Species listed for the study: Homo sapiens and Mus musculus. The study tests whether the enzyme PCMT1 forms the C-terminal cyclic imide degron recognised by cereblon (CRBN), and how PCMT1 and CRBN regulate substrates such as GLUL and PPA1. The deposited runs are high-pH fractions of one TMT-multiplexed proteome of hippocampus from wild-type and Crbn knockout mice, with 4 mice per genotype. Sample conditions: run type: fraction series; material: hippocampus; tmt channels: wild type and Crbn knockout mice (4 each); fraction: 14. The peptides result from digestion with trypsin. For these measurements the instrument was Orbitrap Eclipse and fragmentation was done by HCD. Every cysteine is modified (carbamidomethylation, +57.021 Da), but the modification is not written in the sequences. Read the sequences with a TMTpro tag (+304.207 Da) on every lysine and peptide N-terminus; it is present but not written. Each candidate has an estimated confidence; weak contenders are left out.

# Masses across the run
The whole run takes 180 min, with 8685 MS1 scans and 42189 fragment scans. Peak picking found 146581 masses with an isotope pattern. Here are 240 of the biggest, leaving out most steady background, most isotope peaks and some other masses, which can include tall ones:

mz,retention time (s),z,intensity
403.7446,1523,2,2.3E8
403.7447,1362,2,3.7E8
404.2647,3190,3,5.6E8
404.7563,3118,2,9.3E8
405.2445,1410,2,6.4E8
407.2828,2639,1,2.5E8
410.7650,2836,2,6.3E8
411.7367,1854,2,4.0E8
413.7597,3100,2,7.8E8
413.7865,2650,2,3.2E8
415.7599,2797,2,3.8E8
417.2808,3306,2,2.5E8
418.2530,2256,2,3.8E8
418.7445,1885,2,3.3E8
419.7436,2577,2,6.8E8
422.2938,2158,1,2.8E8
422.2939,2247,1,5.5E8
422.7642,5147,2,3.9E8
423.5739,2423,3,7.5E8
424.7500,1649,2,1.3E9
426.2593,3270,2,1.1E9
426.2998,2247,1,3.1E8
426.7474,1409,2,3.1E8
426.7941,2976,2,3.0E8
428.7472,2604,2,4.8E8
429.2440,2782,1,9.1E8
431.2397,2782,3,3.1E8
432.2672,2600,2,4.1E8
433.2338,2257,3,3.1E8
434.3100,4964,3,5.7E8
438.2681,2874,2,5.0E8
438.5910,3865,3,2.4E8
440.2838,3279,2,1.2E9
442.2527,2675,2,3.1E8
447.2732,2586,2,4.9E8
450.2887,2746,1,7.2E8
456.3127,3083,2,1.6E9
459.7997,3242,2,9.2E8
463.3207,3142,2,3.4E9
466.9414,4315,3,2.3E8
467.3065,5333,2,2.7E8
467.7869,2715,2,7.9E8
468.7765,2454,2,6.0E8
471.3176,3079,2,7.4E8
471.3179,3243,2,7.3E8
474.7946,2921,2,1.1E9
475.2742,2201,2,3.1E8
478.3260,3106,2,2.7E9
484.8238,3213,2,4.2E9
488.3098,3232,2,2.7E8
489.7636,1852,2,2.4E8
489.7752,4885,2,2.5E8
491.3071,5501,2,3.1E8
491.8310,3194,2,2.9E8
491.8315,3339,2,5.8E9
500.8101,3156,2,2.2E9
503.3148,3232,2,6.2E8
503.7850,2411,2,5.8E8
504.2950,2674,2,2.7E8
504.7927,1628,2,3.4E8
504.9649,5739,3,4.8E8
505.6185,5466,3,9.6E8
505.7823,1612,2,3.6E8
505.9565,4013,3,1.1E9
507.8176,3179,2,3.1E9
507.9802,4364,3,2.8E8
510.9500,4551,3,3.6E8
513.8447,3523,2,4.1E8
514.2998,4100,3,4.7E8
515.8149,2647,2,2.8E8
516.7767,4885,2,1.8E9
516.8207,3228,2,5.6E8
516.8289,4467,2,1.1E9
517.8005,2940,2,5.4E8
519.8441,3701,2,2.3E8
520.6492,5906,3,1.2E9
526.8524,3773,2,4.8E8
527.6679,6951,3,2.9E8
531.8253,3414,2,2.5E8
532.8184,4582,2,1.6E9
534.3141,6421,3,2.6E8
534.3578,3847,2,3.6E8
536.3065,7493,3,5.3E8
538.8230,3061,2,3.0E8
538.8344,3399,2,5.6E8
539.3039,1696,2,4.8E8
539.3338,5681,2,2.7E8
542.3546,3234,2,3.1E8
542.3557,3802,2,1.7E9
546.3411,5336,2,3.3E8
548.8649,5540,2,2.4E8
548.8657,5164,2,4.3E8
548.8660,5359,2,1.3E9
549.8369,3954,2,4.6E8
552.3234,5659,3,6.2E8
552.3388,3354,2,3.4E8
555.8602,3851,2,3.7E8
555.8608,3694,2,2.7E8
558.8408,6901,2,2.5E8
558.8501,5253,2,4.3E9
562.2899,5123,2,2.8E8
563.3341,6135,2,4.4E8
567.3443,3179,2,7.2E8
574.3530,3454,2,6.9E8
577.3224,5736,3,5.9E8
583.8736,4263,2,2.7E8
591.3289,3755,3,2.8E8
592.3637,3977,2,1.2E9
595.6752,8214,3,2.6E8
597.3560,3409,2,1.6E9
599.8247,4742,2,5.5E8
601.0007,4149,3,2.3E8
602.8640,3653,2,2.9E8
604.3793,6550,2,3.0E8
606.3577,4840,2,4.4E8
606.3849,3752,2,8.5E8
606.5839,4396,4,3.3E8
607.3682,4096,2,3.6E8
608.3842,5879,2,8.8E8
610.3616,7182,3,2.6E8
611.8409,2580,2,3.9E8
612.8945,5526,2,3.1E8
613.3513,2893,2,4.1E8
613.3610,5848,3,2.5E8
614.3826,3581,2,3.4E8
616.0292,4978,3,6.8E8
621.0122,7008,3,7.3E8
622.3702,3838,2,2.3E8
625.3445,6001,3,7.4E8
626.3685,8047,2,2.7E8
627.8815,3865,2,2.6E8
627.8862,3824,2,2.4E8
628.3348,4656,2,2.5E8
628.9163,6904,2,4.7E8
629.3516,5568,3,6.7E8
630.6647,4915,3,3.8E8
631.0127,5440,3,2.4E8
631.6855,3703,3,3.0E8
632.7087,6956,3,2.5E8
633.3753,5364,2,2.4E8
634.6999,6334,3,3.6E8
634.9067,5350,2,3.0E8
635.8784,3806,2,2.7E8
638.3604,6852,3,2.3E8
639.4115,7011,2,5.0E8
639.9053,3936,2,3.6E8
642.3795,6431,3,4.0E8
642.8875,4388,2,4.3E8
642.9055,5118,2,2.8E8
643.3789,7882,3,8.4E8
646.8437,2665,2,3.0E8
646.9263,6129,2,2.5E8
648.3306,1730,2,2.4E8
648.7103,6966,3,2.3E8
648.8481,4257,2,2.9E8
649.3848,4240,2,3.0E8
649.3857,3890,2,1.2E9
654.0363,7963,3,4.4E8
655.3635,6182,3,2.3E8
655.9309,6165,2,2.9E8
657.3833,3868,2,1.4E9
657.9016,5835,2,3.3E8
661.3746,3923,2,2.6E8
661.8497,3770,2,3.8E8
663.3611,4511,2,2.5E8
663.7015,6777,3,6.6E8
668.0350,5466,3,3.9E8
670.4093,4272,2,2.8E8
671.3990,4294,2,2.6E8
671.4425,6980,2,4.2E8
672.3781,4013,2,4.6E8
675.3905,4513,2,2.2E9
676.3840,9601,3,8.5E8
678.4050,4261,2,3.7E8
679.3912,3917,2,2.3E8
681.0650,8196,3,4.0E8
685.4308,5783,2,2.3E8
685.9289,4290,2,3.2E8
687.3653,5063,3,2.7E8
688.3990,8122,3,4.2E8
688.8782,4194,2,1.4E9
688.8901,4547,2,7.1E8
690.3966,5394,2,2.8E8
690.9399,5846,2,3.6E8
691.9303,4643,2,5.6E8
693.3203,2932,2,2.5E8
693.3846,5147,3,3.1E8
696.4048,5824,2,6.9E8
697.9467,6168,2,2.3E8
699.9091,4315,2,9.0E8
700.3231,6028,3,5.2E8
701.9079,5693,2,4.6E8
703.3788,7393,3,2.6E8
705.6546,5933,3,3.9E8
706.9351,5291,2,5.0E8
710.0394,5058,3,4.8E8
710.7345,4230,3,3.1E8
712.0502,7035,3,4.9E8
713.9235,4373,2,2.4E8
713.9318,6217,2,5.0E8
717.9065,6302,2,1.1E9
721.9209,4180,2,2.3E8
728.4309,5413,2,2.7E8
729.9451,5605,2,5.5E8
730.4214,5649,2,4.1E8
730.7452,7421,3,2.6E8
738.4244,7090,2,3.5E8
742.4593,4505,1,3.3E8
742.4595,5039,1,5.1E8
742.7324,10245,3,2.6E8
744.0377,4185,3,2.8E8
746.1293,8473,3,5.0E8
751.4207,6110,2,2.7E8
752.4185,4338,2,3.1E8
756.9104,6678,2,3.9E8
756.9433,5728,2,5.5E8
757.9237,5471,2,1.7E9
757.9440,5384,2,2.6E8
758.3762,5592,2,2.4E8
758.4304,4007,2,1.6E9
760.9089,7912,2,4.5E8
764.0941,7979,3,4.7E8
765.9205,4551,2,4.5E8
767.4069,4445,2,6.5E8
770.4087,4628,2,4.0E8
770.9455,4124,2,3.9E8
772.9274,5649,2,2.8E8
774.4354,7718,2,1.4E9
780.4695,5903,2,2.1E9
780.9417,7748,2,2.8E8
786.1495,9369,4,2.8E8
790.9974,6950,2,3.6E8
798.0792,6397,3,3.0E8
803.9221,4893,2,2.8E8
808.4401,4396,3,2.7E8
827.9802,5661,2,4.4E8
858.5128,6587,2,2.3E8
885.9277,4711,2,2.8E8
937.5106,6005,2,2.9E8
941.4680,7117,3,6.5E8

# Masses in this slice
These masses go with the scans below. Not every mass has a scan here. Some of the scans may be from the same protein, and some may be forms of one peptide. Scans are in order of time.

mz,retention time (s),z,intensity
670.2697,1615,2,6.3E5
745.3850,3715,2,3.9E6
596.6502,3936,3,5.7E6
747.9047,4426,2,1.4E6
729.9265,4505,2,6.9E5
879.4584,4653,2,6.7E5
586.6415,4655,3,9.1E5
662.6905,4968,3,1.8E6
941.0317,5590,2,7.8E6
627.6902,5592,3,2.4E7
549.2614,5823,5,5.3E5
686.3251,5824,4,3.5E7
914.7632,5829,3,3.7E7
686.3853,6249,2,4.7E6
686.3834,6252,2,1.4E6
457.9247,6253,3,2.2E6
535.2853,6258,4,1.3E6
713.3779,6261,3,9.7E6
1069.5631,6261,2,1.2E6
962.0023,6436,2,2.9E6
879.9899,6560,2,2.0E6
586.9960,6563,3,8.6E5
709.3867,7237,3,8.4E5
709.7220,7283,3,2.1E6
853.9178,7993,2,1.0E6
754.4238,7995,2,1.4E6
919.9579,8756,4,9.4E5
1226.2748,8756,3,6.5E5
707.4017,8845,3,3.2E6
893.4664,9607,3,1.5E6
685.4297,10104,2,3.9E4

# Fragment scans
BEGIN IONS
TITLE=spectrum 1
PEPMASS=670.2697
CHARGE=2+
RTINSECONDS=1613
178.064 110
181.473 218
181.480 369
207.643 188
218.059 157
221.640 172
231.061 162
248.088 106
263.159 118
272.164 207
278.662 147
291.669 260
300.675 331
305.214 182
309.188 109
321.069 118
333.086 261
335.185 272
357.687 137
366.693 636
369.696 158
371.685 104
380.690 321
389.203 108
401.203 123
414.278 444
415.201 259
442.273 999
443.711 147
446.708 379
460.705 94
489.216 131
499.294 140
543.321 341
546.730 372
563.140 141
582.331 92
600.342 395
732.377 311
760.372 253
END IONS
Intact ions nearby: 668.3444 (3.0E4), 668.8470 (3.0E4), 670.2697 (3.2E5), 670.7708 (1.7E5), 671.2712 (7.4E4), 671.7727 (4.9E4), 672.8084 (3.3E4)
Explained peaks: y2 +ND = 248.088; b1 +H = 442.273; b2 +T = 543.321; b3 +G = 600.342; b4 +C = 760.372; b4++ = 380.690; b5++ +C = 460.705; b6++ +G = 489.216; b7++ +D = 546.730; y2-NH3 = 231.061; y5-NH3 = 563.140; b3-H2O = 582.331; b4-H2O++ = 371.685; a1 = 414.278; a4 = 732.377; GC internal = 218.059; CC internal = 321.069; CGD internal = 333.086; tag ion = 305.214
Top candidate: HTGCCGDND
Est. probability: 99%
Protein: Inorganic pyrophosphatase (Ppa1, Q9D819)

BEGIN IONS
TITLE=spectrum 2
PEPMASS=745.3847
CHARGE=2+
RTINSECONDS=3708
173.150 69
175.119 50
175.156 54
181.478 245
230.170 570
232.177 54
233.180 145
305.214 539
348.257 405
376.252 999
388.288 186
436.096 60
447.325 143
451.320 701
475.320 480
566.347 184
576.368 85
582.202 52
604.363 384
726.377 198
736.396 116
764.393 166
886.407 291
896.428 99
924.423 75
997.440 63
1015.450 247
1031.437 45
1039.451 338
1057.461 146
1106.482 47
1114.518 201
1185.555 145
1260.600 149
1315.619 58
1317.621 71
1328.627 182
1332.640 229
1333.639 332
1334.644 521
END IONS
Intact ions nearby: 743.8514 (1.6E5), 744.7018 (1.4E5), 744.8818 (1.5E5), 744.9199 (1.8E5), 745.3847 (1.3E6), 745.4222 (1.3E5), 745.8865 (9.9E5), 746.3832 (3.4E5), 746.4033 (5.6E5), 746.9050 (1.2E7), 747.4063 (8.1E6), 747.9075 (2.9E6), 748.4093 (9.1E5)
Explained peaks: y1 +K = 451.320; y2 +D = 566.347; y3 +C = 726.377; y4 +C = 886.407; y5 +E = 1015.450; y6 +V = 1114.518; b1 +A = 376.252; b2 +V = 475.320; b3 +E = 604.363; b4 +C = 764.393; b5 +C = 924.423; b6 +D = 1039.451; y5-H2O = 997.440; a1 = 348.257; a2 = 447.325; a3 = 576.368; a4 = 736.396; a5 = 896.428; CCD internal = 436.096; tag ion = 305.214
Top candidate: AVECCDK
Est. probability: 99%
Protein: Peptidyl-prolyl cis-trans isomerase FKBP5 (Fkbp5, Q64378)

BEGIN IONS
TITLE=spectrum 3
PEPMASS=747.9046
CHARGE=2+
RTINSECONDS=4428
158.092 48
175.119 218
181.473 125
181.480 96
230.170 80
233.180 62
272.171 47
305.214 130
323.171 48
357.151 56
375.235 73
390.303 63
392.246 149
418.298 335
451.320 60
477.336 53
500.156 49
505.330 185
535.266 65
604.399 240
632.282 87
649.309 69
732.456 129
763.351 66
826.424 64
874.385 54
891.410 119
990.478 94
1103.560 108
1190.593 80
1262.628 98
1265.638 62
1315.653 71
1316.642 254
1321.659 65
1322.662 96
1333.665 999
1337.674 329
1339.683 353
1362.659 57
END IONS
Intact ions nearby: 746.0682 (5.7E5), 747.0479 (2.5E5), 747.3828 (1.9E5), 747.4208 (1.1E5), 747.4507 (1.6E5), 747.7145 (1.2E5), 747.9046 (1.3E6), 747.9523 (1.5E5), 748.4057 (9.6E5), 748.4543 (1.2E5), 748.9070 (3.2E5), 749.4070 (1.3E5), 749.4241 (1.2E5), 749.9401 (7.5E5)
Explained peaks: y1 +R = 175.119; y3 +LS = 375.235; y4 +C = 535.266; y5 +N = 649.309; y6 +N = 763.351; y7 +Q = 891.410; y8 +V = 990.478; y9 +L = 1103.560; b1 +S = 392.246; b2 +L = 505.330; b3 +V = 604.399; b4 +Q = 732.456; y1-NH3 = 158.092; y5-NH3 = 632.282; y7-NH3 = 874.385; a2 = 477.336; QNN internal = 357.151; tag ion = 305.214
Top candidate: SLVQNNCLSR
Est. probability: 99%
Protein: SWI/SNF complex subunit SMARCC2 (Smarcc2, Q6PDG5)

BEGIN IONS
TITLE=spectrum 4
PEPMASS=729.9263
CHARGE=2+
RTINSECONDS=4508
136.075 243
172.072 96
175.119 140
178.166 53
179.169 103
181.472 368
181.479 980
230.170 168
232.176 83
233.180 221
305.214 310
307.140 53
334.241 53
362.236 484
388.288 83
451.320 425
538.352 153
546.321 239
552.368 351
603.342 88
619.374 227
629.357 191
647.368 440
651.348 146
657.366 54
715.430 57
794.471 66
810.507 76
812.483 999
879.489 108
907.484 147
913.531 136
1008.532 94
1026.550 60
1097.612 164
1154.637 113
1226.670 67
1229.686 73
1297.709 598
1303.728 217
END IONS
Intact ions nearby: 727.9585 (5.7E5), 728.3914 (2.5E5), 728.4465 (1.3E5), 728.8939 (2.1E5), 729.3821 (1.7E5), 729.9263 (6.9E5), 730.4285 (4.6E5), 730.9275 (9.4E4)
Explained peaks: y1 +K = 451.320; y2 +T = 552.368; y3 +Y = 715.430; y4 +P = 812.483; y5 +T = 913.531; y7 +PS = 1097.612; b1 +G = 362.236; b3 +PS = 546.321; b4 +T = 647.368; b6 +PY = 907.484; b7 +T = 1008.532; y4-H2O = 794.471; b4-H2O = 629.357; a1 = 334.241; a4 = 619.374; a6 = 879.489; Imm-Y = 136.075; tag ion = 305.214
Top candidate: GPSTPYTK
Est. probability: 99%
Protein: SWI/SNF complex subunit SMARCC2 (Smarcc2, Q6PDG5)

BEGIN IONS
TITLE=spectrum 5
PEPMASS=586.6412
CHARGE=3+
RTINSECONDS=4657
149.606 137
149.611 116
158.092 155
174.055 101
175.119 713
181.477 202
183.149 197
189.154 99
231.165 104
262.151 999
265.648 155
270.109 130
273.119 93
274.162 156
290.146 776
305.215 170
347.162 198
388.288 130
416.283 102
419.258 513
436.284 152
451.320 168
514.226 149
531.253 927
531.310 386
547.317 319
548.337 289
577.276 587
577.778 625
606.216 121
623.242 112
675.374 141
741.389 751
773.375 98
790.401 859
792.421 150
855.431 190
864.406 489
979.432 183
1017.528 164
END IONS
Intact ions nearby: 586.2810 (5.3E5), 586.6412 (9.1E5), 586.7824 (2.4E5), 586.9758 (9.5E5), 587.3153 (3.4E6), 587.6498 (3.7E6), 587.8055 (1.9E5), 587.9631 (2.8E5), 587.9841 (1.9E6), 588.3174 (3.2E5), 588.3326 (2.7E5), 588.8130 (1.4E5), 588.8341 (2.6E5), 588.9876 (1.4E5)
Explained peaks: y1 +R = 175.119; y2 +S = 262.151; y5 +PGD = 531.253; y7 +PL = 741.389; y8 +N = 855.431; b1 +N = 419.258; b2 +Q = 547.317; b3 +Q = 675.374; b4 +D = 790.401; b6 +LN = 1017.528; y1-NH3 = 158.092; y5-NH3 = 514.226; b4-NH3 = 773.375; PGD internal = 270.109; tag ion = 305.215
Top candidate: NQQDLNPLPGDSR
Est. probability: 99%
Protein: Netrin receptor DCC (Dcc, P70211)

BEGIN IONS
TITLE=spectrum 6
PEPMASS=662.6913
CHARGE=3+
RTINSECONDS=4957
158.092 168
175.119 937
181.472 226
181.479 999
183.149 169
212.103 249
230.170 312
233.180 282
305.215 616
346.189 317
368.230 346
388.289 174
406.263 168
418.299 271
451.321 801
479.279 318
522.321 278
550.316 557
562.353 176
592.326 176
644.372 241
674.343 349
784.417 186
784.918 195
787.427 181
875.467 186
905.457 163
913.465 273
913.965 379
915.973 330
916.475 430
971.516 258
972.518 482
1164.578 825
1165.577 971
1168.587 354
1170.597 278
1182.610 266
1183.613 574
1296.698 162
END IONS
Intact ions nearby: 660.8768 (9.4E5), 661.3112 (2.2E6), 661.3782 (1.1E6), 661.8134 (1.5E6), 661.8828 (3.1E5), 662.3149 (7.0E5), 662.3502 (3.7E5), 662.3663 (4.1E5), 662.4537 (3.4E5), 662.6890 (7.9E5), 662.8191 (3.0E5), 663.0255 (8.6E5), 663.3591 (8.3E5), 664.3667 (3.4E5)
Explained peaks: y1 +R = 175.119; y6 = 644.372; y9 +PTE = 971.516; y11 +PN = 1182.610; b3++ +DRD = 346.189; y1-NH3 = 158.092; y3-NH3 = 368.230; y11-NH3 = 1165.577; b3-NH3 = 674.343; b4-NH3 = 787.427; tag ion = 305.215
Top candidate: DRDIPNPTETSAPLR
Est. probability: 90%
Protein: Isoform 2 of CBP80/20-dependent translation initiation factor (Ctif, Q6PEE2-2) (or a close relative)

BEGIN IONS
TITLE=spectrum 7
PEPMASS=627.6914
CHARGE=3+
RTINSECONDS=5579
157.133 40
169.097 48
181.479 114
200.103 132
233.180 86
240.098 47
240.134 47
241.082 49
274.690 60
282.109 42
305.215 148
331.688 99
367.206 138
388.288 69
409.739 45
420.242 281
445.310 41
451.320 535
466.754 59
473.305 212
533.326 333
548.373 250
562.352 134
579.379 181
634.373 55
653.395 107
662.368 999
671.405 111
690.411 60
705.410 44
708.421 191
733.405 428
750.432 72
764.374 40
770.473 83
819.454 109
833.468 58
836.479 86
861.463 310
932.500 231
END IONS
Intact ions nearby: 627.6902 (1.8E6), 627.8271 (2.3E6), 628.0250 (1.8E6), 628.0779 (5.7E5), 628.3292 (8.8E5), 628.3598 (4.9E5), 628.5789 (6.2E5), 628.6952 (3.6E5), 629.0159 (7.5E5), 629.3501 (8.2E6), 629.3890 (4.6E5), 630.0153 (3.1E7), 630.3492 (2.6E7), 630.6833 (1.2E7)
Explained peaks: y1 +K = 451.320; y2 +Q = 579.379; y3 +E = 708.421; y4 +Q = 836.479; b1 +D = 420.242; b2 +I = 533.326; b3 +E = 662.368; b4 +A = 733.405; b5 +Q = 861.463; b6 +A = 932.500; y2-NH3 = 562.352; y3-H2O = 690.411; y4-NH3 = 819.454; y4-H2O++ = 409.739; a3 = 634.373; a4 = 705.410; a5 = 833.468; AQ internal = 200.103; tag ion = 305.215
Top candidate: DIEAQALQEQK
Est. probability: 99%
Protein: Isoform 5 of Ankyrin-1 (Ank1, Q02357-5) (or a close relative)

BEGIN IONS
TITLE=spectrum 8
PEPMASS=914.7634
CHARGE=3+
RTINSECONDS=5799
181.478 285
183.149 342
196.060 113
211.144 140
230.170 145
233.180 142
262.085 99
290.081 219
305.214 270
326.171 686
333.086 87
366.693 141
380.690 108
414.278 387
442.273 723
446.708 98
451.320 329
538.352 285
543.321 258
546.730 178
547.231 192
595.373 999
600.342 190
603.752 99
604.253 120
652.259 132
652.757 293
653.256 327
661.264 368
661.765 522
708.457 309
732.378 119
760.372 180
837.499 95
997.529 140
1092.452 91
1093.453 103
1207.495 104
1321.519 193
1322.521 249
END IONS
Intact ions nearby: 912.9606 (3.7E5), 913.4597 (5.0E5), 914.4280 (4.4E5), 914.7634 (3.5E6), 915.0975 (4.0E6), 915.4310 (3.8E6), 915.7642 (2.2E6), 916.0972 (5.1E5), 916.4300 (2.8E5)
Relative to scan 1, the neutral mass is about 1402.74 Da heavier. The peaks in common include scan 1's b1, b2, b3, b4, b4++ and b7++.
Explained peaks: y1 +K = 451.320; y2 +S = 538.352; y3 +G = 595.373; y4 +I = 708.457; y5 +E = 837.499; y6 +C = 997.529; b1 +H = 442.273; b2 +T = 543.321; b3 +G = 600.342; b4 +C = 760.372; b4++ = 380.690; b7 +CGD = 1092.452; b7++ = 546.730; b8++ +N = 603.752; b9 +D = 1321.519; b9++ = 661.264; b9-H2O++ = 652.259; b9-NH3++ = 652.757; a1 = 414.278; a4 = 732.378; PI-CO internal = 183.149; PI internal = 211.144; CE-CO internal = 262.085; CE internal = 290.081; DPI internal = 326.171; CGD internal = 333.086; tag ion = 305.214; b7++ iso1 = 547.231; b8++ iso1 = 604.253; b9-NH3++ iso1 = 653.256; b9++ iso1 = 661.765; b7 iso1 = 1093.453; b9 iso1 = 1322.521
Top candidate: HTGCCGDNDPIDVCEIGSK
Est. probability: 99%
Protein: Inorganic pyrophosphatase (Ppa1, Q9D819)

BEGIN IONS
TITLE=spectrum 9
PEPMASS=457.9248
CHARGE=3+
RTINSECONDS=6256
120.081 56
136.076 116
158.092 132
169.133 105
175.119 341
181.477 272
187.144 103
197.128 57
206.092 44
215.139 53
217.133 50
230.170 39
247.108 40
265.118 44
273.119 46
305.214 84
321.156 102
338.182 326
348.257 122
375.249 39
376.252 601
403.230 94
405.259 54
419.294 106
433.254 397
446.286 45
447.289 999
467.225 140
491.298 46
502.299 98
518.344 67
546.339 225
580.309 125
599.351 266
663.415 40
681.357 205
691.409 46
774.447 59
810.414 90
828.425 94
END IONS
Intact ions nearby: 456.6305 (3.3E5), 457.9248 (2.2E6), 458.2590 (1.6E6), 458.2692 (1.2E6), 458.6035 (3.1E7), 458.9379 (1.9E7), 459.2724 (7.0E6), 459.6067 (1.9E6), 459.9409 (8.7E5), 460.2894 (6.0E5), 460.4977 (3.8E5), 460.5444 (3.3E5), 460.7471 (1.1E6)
Explained peaks: y1 +R = 175.119; y2 +Y = 338.182; y3 +E = 467.225; y4 +L = 580.309; y5 +T = 681.357; y6 +F = 828.425; b1 +A = 376.252; b2 +A = 447.289; b4 +PF = 691.409; y1-NH3 = 158.092; y2-NH3 = 321.156; y6-H2O = 810.414; b5-H2O = 774.447; a1 = 348.257; a2 = 419.294; a4 = 663.415; TL-CO internal = 187.144; TL-H2O internal = 197.128; TL internal = 215.139; Imm-F = 120.081; Imm-Y = 136.076; tag ion = 305.214
Top candidate: AAPFTLEYR
Est. probability: 99%
Protein: Inorganic pyrophosphatase (Ppa1, Q9D819)

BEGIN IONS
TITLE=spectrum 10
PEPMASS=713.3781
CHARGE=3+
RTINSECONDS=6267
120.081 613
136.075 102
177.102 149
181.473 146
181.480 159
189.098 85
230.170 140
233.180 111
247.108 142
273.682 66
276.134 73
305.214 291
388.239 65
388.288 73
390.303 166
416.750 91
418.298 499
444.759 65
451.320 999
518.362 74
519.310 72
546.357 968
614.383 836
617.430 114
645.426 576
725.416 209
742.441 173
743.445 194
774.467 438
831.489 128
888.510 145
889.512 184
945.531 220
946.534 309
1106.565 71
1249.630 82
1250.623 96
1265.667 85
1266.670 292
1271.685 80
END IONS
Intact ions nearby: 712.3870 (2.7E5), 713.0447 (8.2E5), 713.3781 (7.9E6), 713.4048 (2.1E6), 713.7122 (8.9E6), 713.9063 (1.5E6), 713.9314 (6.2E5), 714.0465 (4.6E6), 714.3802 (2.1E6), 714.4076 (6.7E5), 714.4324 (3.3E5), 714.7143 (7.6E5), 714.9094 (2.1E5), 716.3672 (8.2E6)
Explained peaks: y1 +K = 451.320; y2 +Y = 614.383; y3 +Q = 742.441; y4 +F = 889.512; y5 +G = 946.534; y8 +GCS = 1250.623; b1 +L = 418.298; b2 +Q = 546.357; b3 +V = 645.426; b4 +E = 774.467; b5 +G = 831.489; b6 +G = 888.510; b7 +G = 945.531; y3-NH3 = 725.416; a1 = 390.303; a2 = 518.362; a3 = 617.430; FQ internal = 276.134; Imm-F = 120.081; Imm-Y = 136.075; tag ion = 305.214
Top candidate: LQVEGGGCSGFQYK
Est. probability: 99%
Protein: Iron-sulfur cluster assembly 2 homolog, mitochondrial (Isca2, Q9DCB8)

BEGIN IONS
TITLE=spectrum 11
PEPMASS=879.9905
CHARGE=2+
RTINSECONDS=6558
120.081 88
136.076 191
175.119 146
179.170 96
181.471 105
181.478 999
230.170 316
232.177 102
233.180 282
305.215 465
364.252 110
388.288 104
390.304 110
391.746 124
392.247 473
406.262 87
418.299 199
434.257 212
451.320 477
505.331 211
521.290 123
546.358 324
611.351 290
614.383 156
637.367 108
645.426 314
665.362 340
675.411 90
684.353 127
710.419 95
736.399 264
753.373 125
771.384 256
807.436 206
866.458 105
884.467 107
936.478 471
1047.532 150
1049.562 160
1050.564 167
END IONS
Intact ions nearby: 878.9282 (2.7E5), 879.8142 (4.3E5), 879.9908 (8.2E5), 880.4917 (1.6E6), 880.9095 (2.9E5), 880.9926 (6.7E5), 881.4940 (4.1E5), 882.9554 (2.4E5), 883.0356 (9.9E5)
Explained peaks: y1 +K = 451.320; y2 +C = 611.351; y3 +V = 710.419; b1 +S = 392.247; b2 +L = 505.331; b3 +C = 665.362; b4 +A = 736.399; b5 +A = 807.436; b6 +E = 936.478; b7 +L = 1049.562; a1 = 364.252; a3 = 637.367; tag ion = 305.215; b7 iso1 = 1050.564
Top candidate: SLCAAELVCK
Est. probability: 99%
Protein: F-box/WD repeat-containing protein 1A (Btrc, Q3ULA2) (or a close relative)

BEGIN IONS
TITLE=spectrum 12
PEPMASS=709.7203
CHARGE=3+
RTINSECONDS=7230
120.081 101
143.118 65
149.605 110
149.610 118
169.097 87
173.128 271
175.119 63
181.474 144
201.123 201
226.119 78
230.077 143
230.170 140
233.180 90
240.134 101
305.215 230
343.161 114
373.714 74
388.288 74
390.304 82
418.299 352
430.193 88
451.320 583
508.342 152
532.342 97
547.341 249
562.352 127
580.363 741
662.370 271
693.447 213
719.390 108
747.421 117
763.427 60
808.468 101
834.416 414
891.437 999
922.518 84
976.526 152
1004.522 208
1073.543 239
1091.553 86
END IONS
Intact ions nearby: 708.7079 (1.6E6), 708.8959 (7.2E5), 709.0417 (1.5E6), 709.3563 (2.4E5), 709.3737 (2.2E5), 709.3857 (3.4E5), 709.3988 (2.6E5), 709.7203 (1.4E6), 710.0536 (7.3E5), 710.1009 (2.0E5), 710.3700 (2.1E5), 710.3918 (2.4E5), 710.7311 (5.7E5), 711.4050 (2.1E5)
Explained peaks: y1 +K = 451.320; y2 +E = 580.363; y3 +I = 693.447; y4 +D = 808.468; y5 +N = 922.518; b1 +L = 418.299; b2 +E = 547.341; b3 +D = 662.370; b4 +G = 719.390; b5 +D = 834.416; b6 +G = 891.437; b7 +I = 1004.522; b8 +S = 1091.553; y2-H2O = 562.352; b8-H2O = 1073.543; a1 = 390.304; a7 = 976.526; IS-CO internal = 173.128; IS internal = 201.123; ND internal = 230.077; LND internal = 343.161; SLND internal = 430.193; tag ion = 305.215
Top candidate: LEDGDGISLNDIEK picked at isotope +1
Est. probability: 99%
Protein: Isoform 2 of CBP80/20-dependent translation initiation factor (Ctif, Q6PEE2-2) (or a close relative)

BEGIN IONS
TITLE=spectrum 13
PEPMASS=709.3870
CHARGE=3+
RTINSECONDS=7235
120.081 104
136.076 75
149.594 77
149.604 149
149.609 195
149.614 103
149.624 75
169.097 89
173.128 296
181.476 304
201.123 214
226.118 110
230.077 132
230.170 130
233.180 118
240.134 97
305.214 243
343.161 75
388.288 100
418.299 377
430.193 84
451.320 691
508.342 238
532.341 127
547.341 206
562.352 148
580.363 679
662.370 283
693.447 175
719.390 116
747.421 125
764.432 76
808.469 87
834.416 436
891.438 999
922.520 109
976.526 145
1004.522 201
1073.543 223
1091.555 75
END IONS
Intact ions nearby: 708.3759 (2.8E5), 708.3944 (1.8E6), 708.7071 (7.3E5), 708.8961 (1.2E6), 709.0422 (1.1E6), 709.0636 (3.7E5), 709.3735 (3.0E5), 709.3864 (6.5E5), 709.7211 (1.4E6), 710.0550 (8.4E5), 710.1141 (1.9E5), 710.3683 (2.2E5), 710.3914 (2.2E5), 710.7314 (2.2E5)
Explained peaks: y1 +K = 451.320; y2 +E = 580.363; y3 +I = 693.447; y4 +D = 808.469; y5 +N = 922.520; b1 +L = 418.299; b2 +E = 547.341; b3 +D = 662.370; b4 +G = 719.390; b5 +D = 834.416; b6 +G = 891.438; b7 +I = 1004.522; b8 +S = 1091.555; y2-H2O = 562.352; b8-H2O = 1073.543; a7 = 976.526; IS-CO internal = 173.128; IS internal = 201.123; ND internal = 230.077; LND internal = 343.161; SLND internal = 430.193; tag ion = 305.214
Top candidate: LEDGDGISLNDIEK
Est. probability: 99%
Protein: Isoform 2 of CBP80/20-dependent translation initiation factor (Ctif, Q6PEE2-2) (or a close relative)

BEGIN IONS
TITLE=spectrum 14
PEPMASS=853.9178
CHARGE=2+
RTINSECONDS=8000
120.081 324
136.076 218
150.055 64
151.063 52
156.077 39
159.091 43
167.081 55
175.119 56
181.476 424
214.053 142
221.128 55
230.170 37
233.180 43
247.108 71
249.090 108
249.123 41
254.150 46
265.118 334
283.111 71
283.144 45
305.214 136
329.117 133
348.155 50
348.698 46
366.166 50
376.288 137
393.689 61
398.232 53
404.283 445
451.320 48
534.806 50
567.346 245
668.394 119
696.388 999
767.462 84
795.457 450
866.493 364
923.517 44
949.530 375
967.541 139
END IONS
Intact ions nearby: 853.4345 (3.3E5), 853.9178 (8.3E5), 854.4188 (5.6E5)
Explained peaks: y2 +M[Oxidation]Y = 329.117; b1 +V = 404.283; b2 +Y = 567.346; b3 +E = 696.388; b4 +V = 795.457; b5 +A = 866.493; b6 +T = 967.541; y2-CH4SO = 265.118; y3-CH4SO = 366.166; b6-H2O = 949.530; a1 = 376.288; a3 = 668.394; a4 = 767.462; TF-CO internal = 221.128; TM[Oxidation] internal = 249.090; TF internal = 249.123; Imm-F = 120.081; Imm-Y = 136.076; tag ion = 305.214
Top candidate: VYEVATFYTM[Oxidation]Y
Est. probability: 99%
Protein: NADH dehydrogenase [ubiquinone] flavoprotein 2, mitochondrial (Ndufv2, Q9D6J6)

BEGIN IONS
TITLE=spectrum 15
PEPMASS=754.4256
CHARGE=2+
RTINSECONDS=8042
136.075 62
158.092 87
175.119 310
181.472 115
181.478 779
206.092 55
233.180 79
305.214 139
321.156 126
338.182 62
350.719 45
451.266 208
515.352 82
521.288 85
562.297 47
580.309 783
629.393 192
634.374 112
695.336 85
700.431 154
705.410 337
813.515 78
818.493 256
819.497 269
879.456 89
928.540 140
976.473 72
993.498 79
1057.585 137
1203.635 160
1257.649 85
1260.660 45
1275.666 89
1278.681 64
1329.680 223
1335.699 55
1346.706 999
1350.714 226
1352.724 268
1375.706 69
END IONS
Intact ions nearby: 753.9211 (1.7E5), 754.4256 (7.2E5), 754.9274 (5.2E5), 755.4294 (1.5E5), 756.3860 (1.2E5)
Explained peaks: y1 +R = 175.119; y2 +Y = 338.182; y3 +L = 451.266; y4 +E = 580.309; y5 +D = 695.336; y7 +AL = 879.456; y8 +N = 993.498; b2 +PL = 515.352; b3 +N = 629.393; b4 +A = 700.431; b5 +L = 813.515; b6 +D = 928.540; b7 +E = 1057.585; y1-NH3 = 158.092; y2-NH3 = 321.156; y4-H2O = 562.297; y8-NH3 = 976.473; Imm-Y = 136.075; tag ion = 305.214
Top candidate: PLNALDELYR
Est. probability: 50%
Alternatives: PINALDELYR (50%)
Protein: Phosphatidylinositol 3,4,5-trisphosphate-dependent Rac exchanger 1 protein (Prex1, Q69ZK0) (or a close relative)

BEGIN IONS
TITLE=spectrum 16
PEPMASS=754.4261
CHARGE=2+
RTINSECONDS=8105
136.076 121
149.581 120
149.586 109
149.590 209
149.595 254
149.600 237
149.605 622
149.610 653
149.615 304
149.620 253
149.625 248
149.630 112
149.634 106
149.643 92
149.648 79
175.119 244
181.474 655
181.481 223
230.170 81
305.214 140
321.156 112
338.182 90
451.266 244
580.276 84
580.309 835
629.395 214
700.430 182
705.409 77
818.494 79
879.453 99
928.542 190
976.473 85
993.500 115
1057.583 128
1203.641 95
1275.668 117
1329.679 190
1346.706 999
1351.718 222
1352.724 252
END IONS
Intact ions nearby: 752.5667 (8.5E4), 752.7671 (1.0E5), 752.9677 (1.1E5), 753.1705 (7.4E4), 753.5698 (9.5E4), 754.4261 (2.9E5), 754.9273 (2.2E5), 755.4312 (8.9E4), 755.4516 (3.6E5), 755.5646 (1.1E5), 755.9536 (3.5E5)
Explained peaks: y1 +R = 175.119; y2 +Y = 338.182; y3 +L = 451.266; y4 +E = 580.309; y7 +ALD = 879.453; y8 +N = 993.500; b3 +PLN = 629.395; b4 +A = 700.430; b6 +LD = 928.542; b7 +E = 1057.583; y2-NH3 = 321.156; y8-NH3 = 976.473; Imm-Y = 136.076; tag ion = 305.214
Top candidate: PLNALDELYR
Est. probability: 50%
Alternatives: PINALDELYR (50%)
Protein: Phosphatidylinositol 3,4,5-trisphosphate-dependent Rac exchanger 1 protein (Prex1, Q69ZK0) (or a close relative)

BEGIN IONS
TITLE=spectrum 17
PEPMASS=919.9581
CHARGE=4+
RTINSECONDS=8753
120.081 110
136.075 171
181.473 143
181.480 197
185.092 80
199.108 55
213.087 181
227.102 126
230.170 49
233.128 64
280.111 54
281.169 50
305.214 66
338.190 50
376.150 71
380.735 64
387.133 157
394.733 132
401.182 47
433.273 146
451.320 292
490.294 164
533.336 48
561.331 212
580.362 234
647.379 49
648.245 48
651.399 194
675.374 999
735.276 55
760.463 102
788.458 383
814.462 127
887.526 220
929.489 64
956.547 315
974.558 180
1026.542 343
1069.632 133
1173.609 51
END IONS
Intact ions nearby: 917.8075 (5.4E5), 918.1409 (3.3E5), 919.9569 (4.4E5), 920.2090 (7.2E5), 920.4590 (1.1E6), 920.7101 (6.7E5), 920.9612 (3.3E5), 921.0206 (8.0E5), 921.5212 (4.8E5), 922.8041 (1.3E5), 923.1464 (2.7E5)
Explained peaks: y1 +K = 451.320; y2 +E = 580.362; y3 +A = 651.399; y4 +Y = 814.462; y5 +D = 929.489; y6 +P = 1026.542; y7 +F = 1173.609; b1 +Q = 433.273; b2 +G = 490.294; b3 +A = 561.331; b4 +N = 675.374; b5 +I = 788.458; b6 +V = 887.526; b7 +S = 974.558; b7-H2O = 956.547; b8-H2O = 1069.632; a3 = 533.336; a4 = 647.379; a5 = 760.463; SP internal = 185.092; PE-CO internal = 199.108; PD internal = 213.087; PE internal = 227.102; PDY internal = 376.150; PEC internal = 387.133; PECFN internal = 648.245; PECFNS internal = 735.276; Imm-F = 120.081; Imm-Y = 136.075; tag ion = 305.214
Top candidate: QGANIVSLPECFNSPYGTTYFPDYAEK
Est. probability: 99%
Protein: Omega-amidase NIT2 (Nit2, Q9JHW2)

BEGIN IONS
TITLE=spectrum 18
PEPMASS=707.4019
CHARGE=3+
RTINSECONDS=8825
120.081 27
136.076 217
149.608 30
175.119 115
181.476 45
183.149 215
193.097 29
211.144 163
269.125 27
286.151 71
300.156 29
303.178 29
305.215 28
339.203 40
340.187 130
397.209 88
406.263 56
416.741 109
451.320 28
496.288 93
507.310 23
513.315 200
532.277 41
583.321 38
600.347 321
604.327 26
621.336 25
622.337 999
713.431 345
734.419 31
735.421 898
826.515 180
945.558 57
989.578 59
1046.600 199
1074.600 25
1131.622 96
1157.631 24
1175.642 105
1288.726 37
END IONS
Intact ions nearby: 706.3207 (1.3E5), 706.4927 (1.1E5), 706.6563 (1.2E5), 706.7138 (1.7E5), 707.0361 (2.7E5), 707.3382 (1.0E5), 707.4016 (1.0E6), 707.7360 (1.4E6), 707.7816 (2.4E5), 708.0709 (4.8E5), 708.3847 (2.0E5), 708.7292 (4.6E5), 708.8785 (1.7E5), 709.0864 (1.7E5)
Explained peaks: y1 +R = 175.119; y2 +Q = 303.178; y4 +PI = 513.315; y5 +S = 600.347; y6 +L = 713.431; y7 +L = 826.515; y8 +Y = 989.578; y9 +G = 1046.600; y10 +E = 1175.642; y11 +L = 1288.726; b1 +T = 406.263; b2 +T = 507.310; b3 +D = 622.337; b4 +I = 735.421; b6 +PL = 945.558; b7 +E = 1074.600; b8 +G = 1131.622; y2-NH3 = 286.151; y4-NH3 = 496.288; y5-NH3 = 583.321; y10-H2O = 1157.631; b3-H2O = 604.327; IP-CO internal = 183.149; IP internal = 211.144; LEG internal = 300.156; PIQ internal = 339.203; PLE internal = 340.187; PLEG internal = 397.209; Imm-Y = 136.076; tag ion = 305.215
Top candidate: TTDIPLEGYLLSPIQR
Est. probability: 99%
Protein: Phosphatidylinositol 3,4,5-trisphosphate-dependent Rac exchanger 1 protein (Prex1, Q69ZK0)

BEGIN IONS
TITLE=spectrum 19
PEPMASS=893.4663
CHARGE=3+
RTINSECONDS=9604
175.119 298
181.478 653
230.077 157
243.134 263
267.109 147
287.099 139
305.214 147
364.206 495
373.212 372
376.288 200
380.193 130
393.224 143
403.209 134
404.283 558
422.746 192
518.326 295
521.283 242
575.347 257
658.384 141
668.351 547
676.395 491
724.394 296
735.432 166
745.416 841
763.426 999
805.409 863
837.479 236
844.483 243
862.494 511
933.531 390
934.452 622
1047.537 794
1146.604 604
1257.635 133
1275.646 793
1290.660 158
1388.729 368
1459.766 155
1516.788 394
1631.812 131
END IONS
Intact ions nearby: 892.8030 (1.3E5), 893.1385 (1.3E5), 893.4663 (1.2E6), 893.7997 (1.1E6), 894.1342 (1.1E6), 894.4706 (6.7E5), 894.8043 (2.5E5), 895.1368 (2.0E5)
Explained peaks: y1 +R = 175.119; y3 +AF = 393.224; y4 +Q = 521.283; y5 +F = 668.351; y6 +H = 805.409; y6++ = 403.209; y7 +E = 934.452; y8 +L = 1047.537; y9 +V = 1146.604; y10 +E = 1275.646; y11 +L = 1388.729; y12 +A = 1459.766; y13 +G = 1516.788; y14 +D = 1631.812; b1 +V = 404.283; b2 +N = 518.326; b3 +G = 575.347; b4 +T = 676.395; b5 +S = 763.426; b6 +V = 862.494; b7 +A = 933.531; b11 = 1290.660; y10-H2O = 1257.635; b4-H2O = 658.384; b5-H2O = 745.416; b6-H2O = 844.483; a1 = 376.288; a5 = 735.432; ND internal = 230.077; LE internal = 243.134; EH internal = 267.109; NDG internal = 287.099; LEH internal = 380.193; tag ion = 305.214
Top candidate: VNGTSVANDGALEVLEHFQAFR
Est. probability: 99%
Protein: Phosphatidylinositol 3,4,5-trisphosphate-dependent Rac exchanger 1 protein (Prex1, Q69ZK0)

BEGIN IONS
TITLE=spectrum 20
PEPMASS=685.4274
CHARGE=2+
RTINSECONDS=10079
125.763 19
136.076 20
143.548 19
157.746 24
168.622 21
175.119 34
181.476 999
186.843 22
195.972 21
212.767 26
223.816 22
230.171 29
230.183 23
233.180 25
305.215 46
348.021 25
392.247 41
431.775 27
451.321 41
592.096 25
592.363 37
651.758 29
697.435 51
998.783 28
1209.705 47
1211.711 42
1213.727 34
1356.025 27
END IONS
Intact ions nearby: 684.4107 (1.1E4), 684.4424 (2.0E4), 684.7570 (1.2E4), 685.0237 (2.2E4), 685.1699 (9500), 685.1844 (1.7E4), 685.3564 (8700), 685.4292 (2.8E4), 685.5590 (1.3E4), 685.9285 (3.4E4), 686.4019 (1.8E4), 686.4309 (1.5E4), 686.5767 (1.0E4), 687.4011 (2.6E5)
Explained peaks: none made
Top candidate: none found

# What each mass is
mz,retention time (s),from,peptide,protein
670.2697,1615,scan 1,HTGCCGDND,Ppa1
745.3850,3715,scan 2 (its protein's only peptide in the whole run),AVECCDK,Fkbp5 (rests on one peptide)
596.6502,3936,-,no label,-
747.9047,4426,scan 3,SLVQNNCLSR,Smarcc2
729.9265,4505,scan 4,GPSTPYTK,Smarcc2
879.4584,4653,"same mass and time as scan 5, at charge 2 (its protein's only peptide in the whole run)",NQQDLNPLPGDSR,Dcc (rests on one peptide)
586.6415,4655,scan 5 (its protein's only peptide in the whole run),NQQDLNPLPGDSR,Dcc (rests on one peptide)
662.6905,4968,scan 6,DRDIPNPTETSAPLR,Ctif (or a close relative)
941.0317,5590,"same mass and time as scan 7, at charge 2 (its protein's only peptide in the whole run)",DIEAQALQEQK,Ank1 (or a close relative) (rests on one peptide)
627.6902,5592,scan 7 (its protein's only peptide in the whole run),DIEAQALQEQK,Ank1 (or a close relative) (rests on one peptide)
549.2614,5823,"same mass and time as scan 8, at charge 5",HTGCCGDNDPIDVCEIGSK,Ppa1
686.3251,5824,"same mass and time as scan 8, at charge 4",HTGCCGDNDPIDVCEIGSK,Ppa1
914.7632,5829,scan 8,HTGCCGDNDPIDVCEIGSK,Ppa1
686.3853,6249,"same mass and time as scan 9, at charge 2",AAPFTLEYR,Ppa1
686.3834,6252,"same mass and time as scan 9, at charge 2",AAPFTLEYR,Ppa1
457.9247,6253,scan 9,AAPFTLEYR,Ppa1
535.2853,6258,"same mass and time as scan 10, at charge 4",LQVEGGGCSGFQYK,Isca2
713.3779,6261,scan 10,LQVEGGGCSGFQYK,Isca2
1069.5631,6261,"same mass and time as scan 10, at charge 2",LQVEGGGCSGFQYK,Isca2
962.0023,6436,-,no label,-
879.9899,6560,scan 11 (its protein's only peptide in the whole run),SLCAAELVCK,Btrc (or a close relative) (rests on one peptide)
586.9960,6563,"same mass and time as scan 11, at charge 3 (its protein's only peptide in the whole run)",SLCAAELVCK,Btrc (or a close relative) (rests on one peptide)
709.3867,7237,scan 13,LEDGDGISLNDIEK,Ctif (or a close relative)
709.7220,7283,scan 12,LEDGDGISLNDIEK picked at isotope +1,Ctif (or a close relative)
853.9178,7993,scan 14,VYEVATFYTM[Oxidation]Y,Ndufv2
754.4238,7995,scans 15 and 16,PLNALDELYR (I or L uncertain),Prex1 (or a close relative)
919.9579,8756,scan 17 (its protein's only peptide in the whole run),QGANIVSLPECFNSPYGTTYFPDYAEK,Nit2 (rests on one peptide)
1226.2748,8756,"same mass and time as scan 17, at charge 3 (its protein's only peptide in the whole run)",QGANIVSLPECFNSPYGTTYFPDYAEK,Nit2 (rests on one peptide)
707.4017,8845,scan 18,TTDIPLEGYLLSPIQR,Prex1
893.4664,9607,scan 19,VNGTSVANDGALEVLEHFQAFR,Prex1
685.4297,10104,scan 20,no label,-

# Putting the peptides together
- Scans 1, 8 and 9: 3 peptides of Inorganic pyrophosphatase (Ppa1, Q9D819). These scans cover residues 10-18 and 110-128 of its 289 residues.
- Scans 3 and 4: 2 peptides of SWI/SNF complex subunit SMARCC2 (Smarcc2, Q6PDG5). These scans cover residues 130-139 and 319-326 of its 1213 residues.
- Scans 6, 12 and 13: 2 peptides of Isoform 2 of CBP80/20-dependent translation initiation factor (Ctif, Q6PEE2-2). These scans cover residues 150-163 and 358-372 of its 623 residues. Each could also come from a close relative.
- Scans 15, 16, 18 and 19: 3 peptides of Phosphatidylinositol 3,4,5-trisphosphate-dependent Rac exchanger 1 protein (Prex1, Q69ZK0). These scans cover residues 178-193, 749-770 and 1526-1535 of its 1650 residues. 1 of the peptides could also come from a close relative.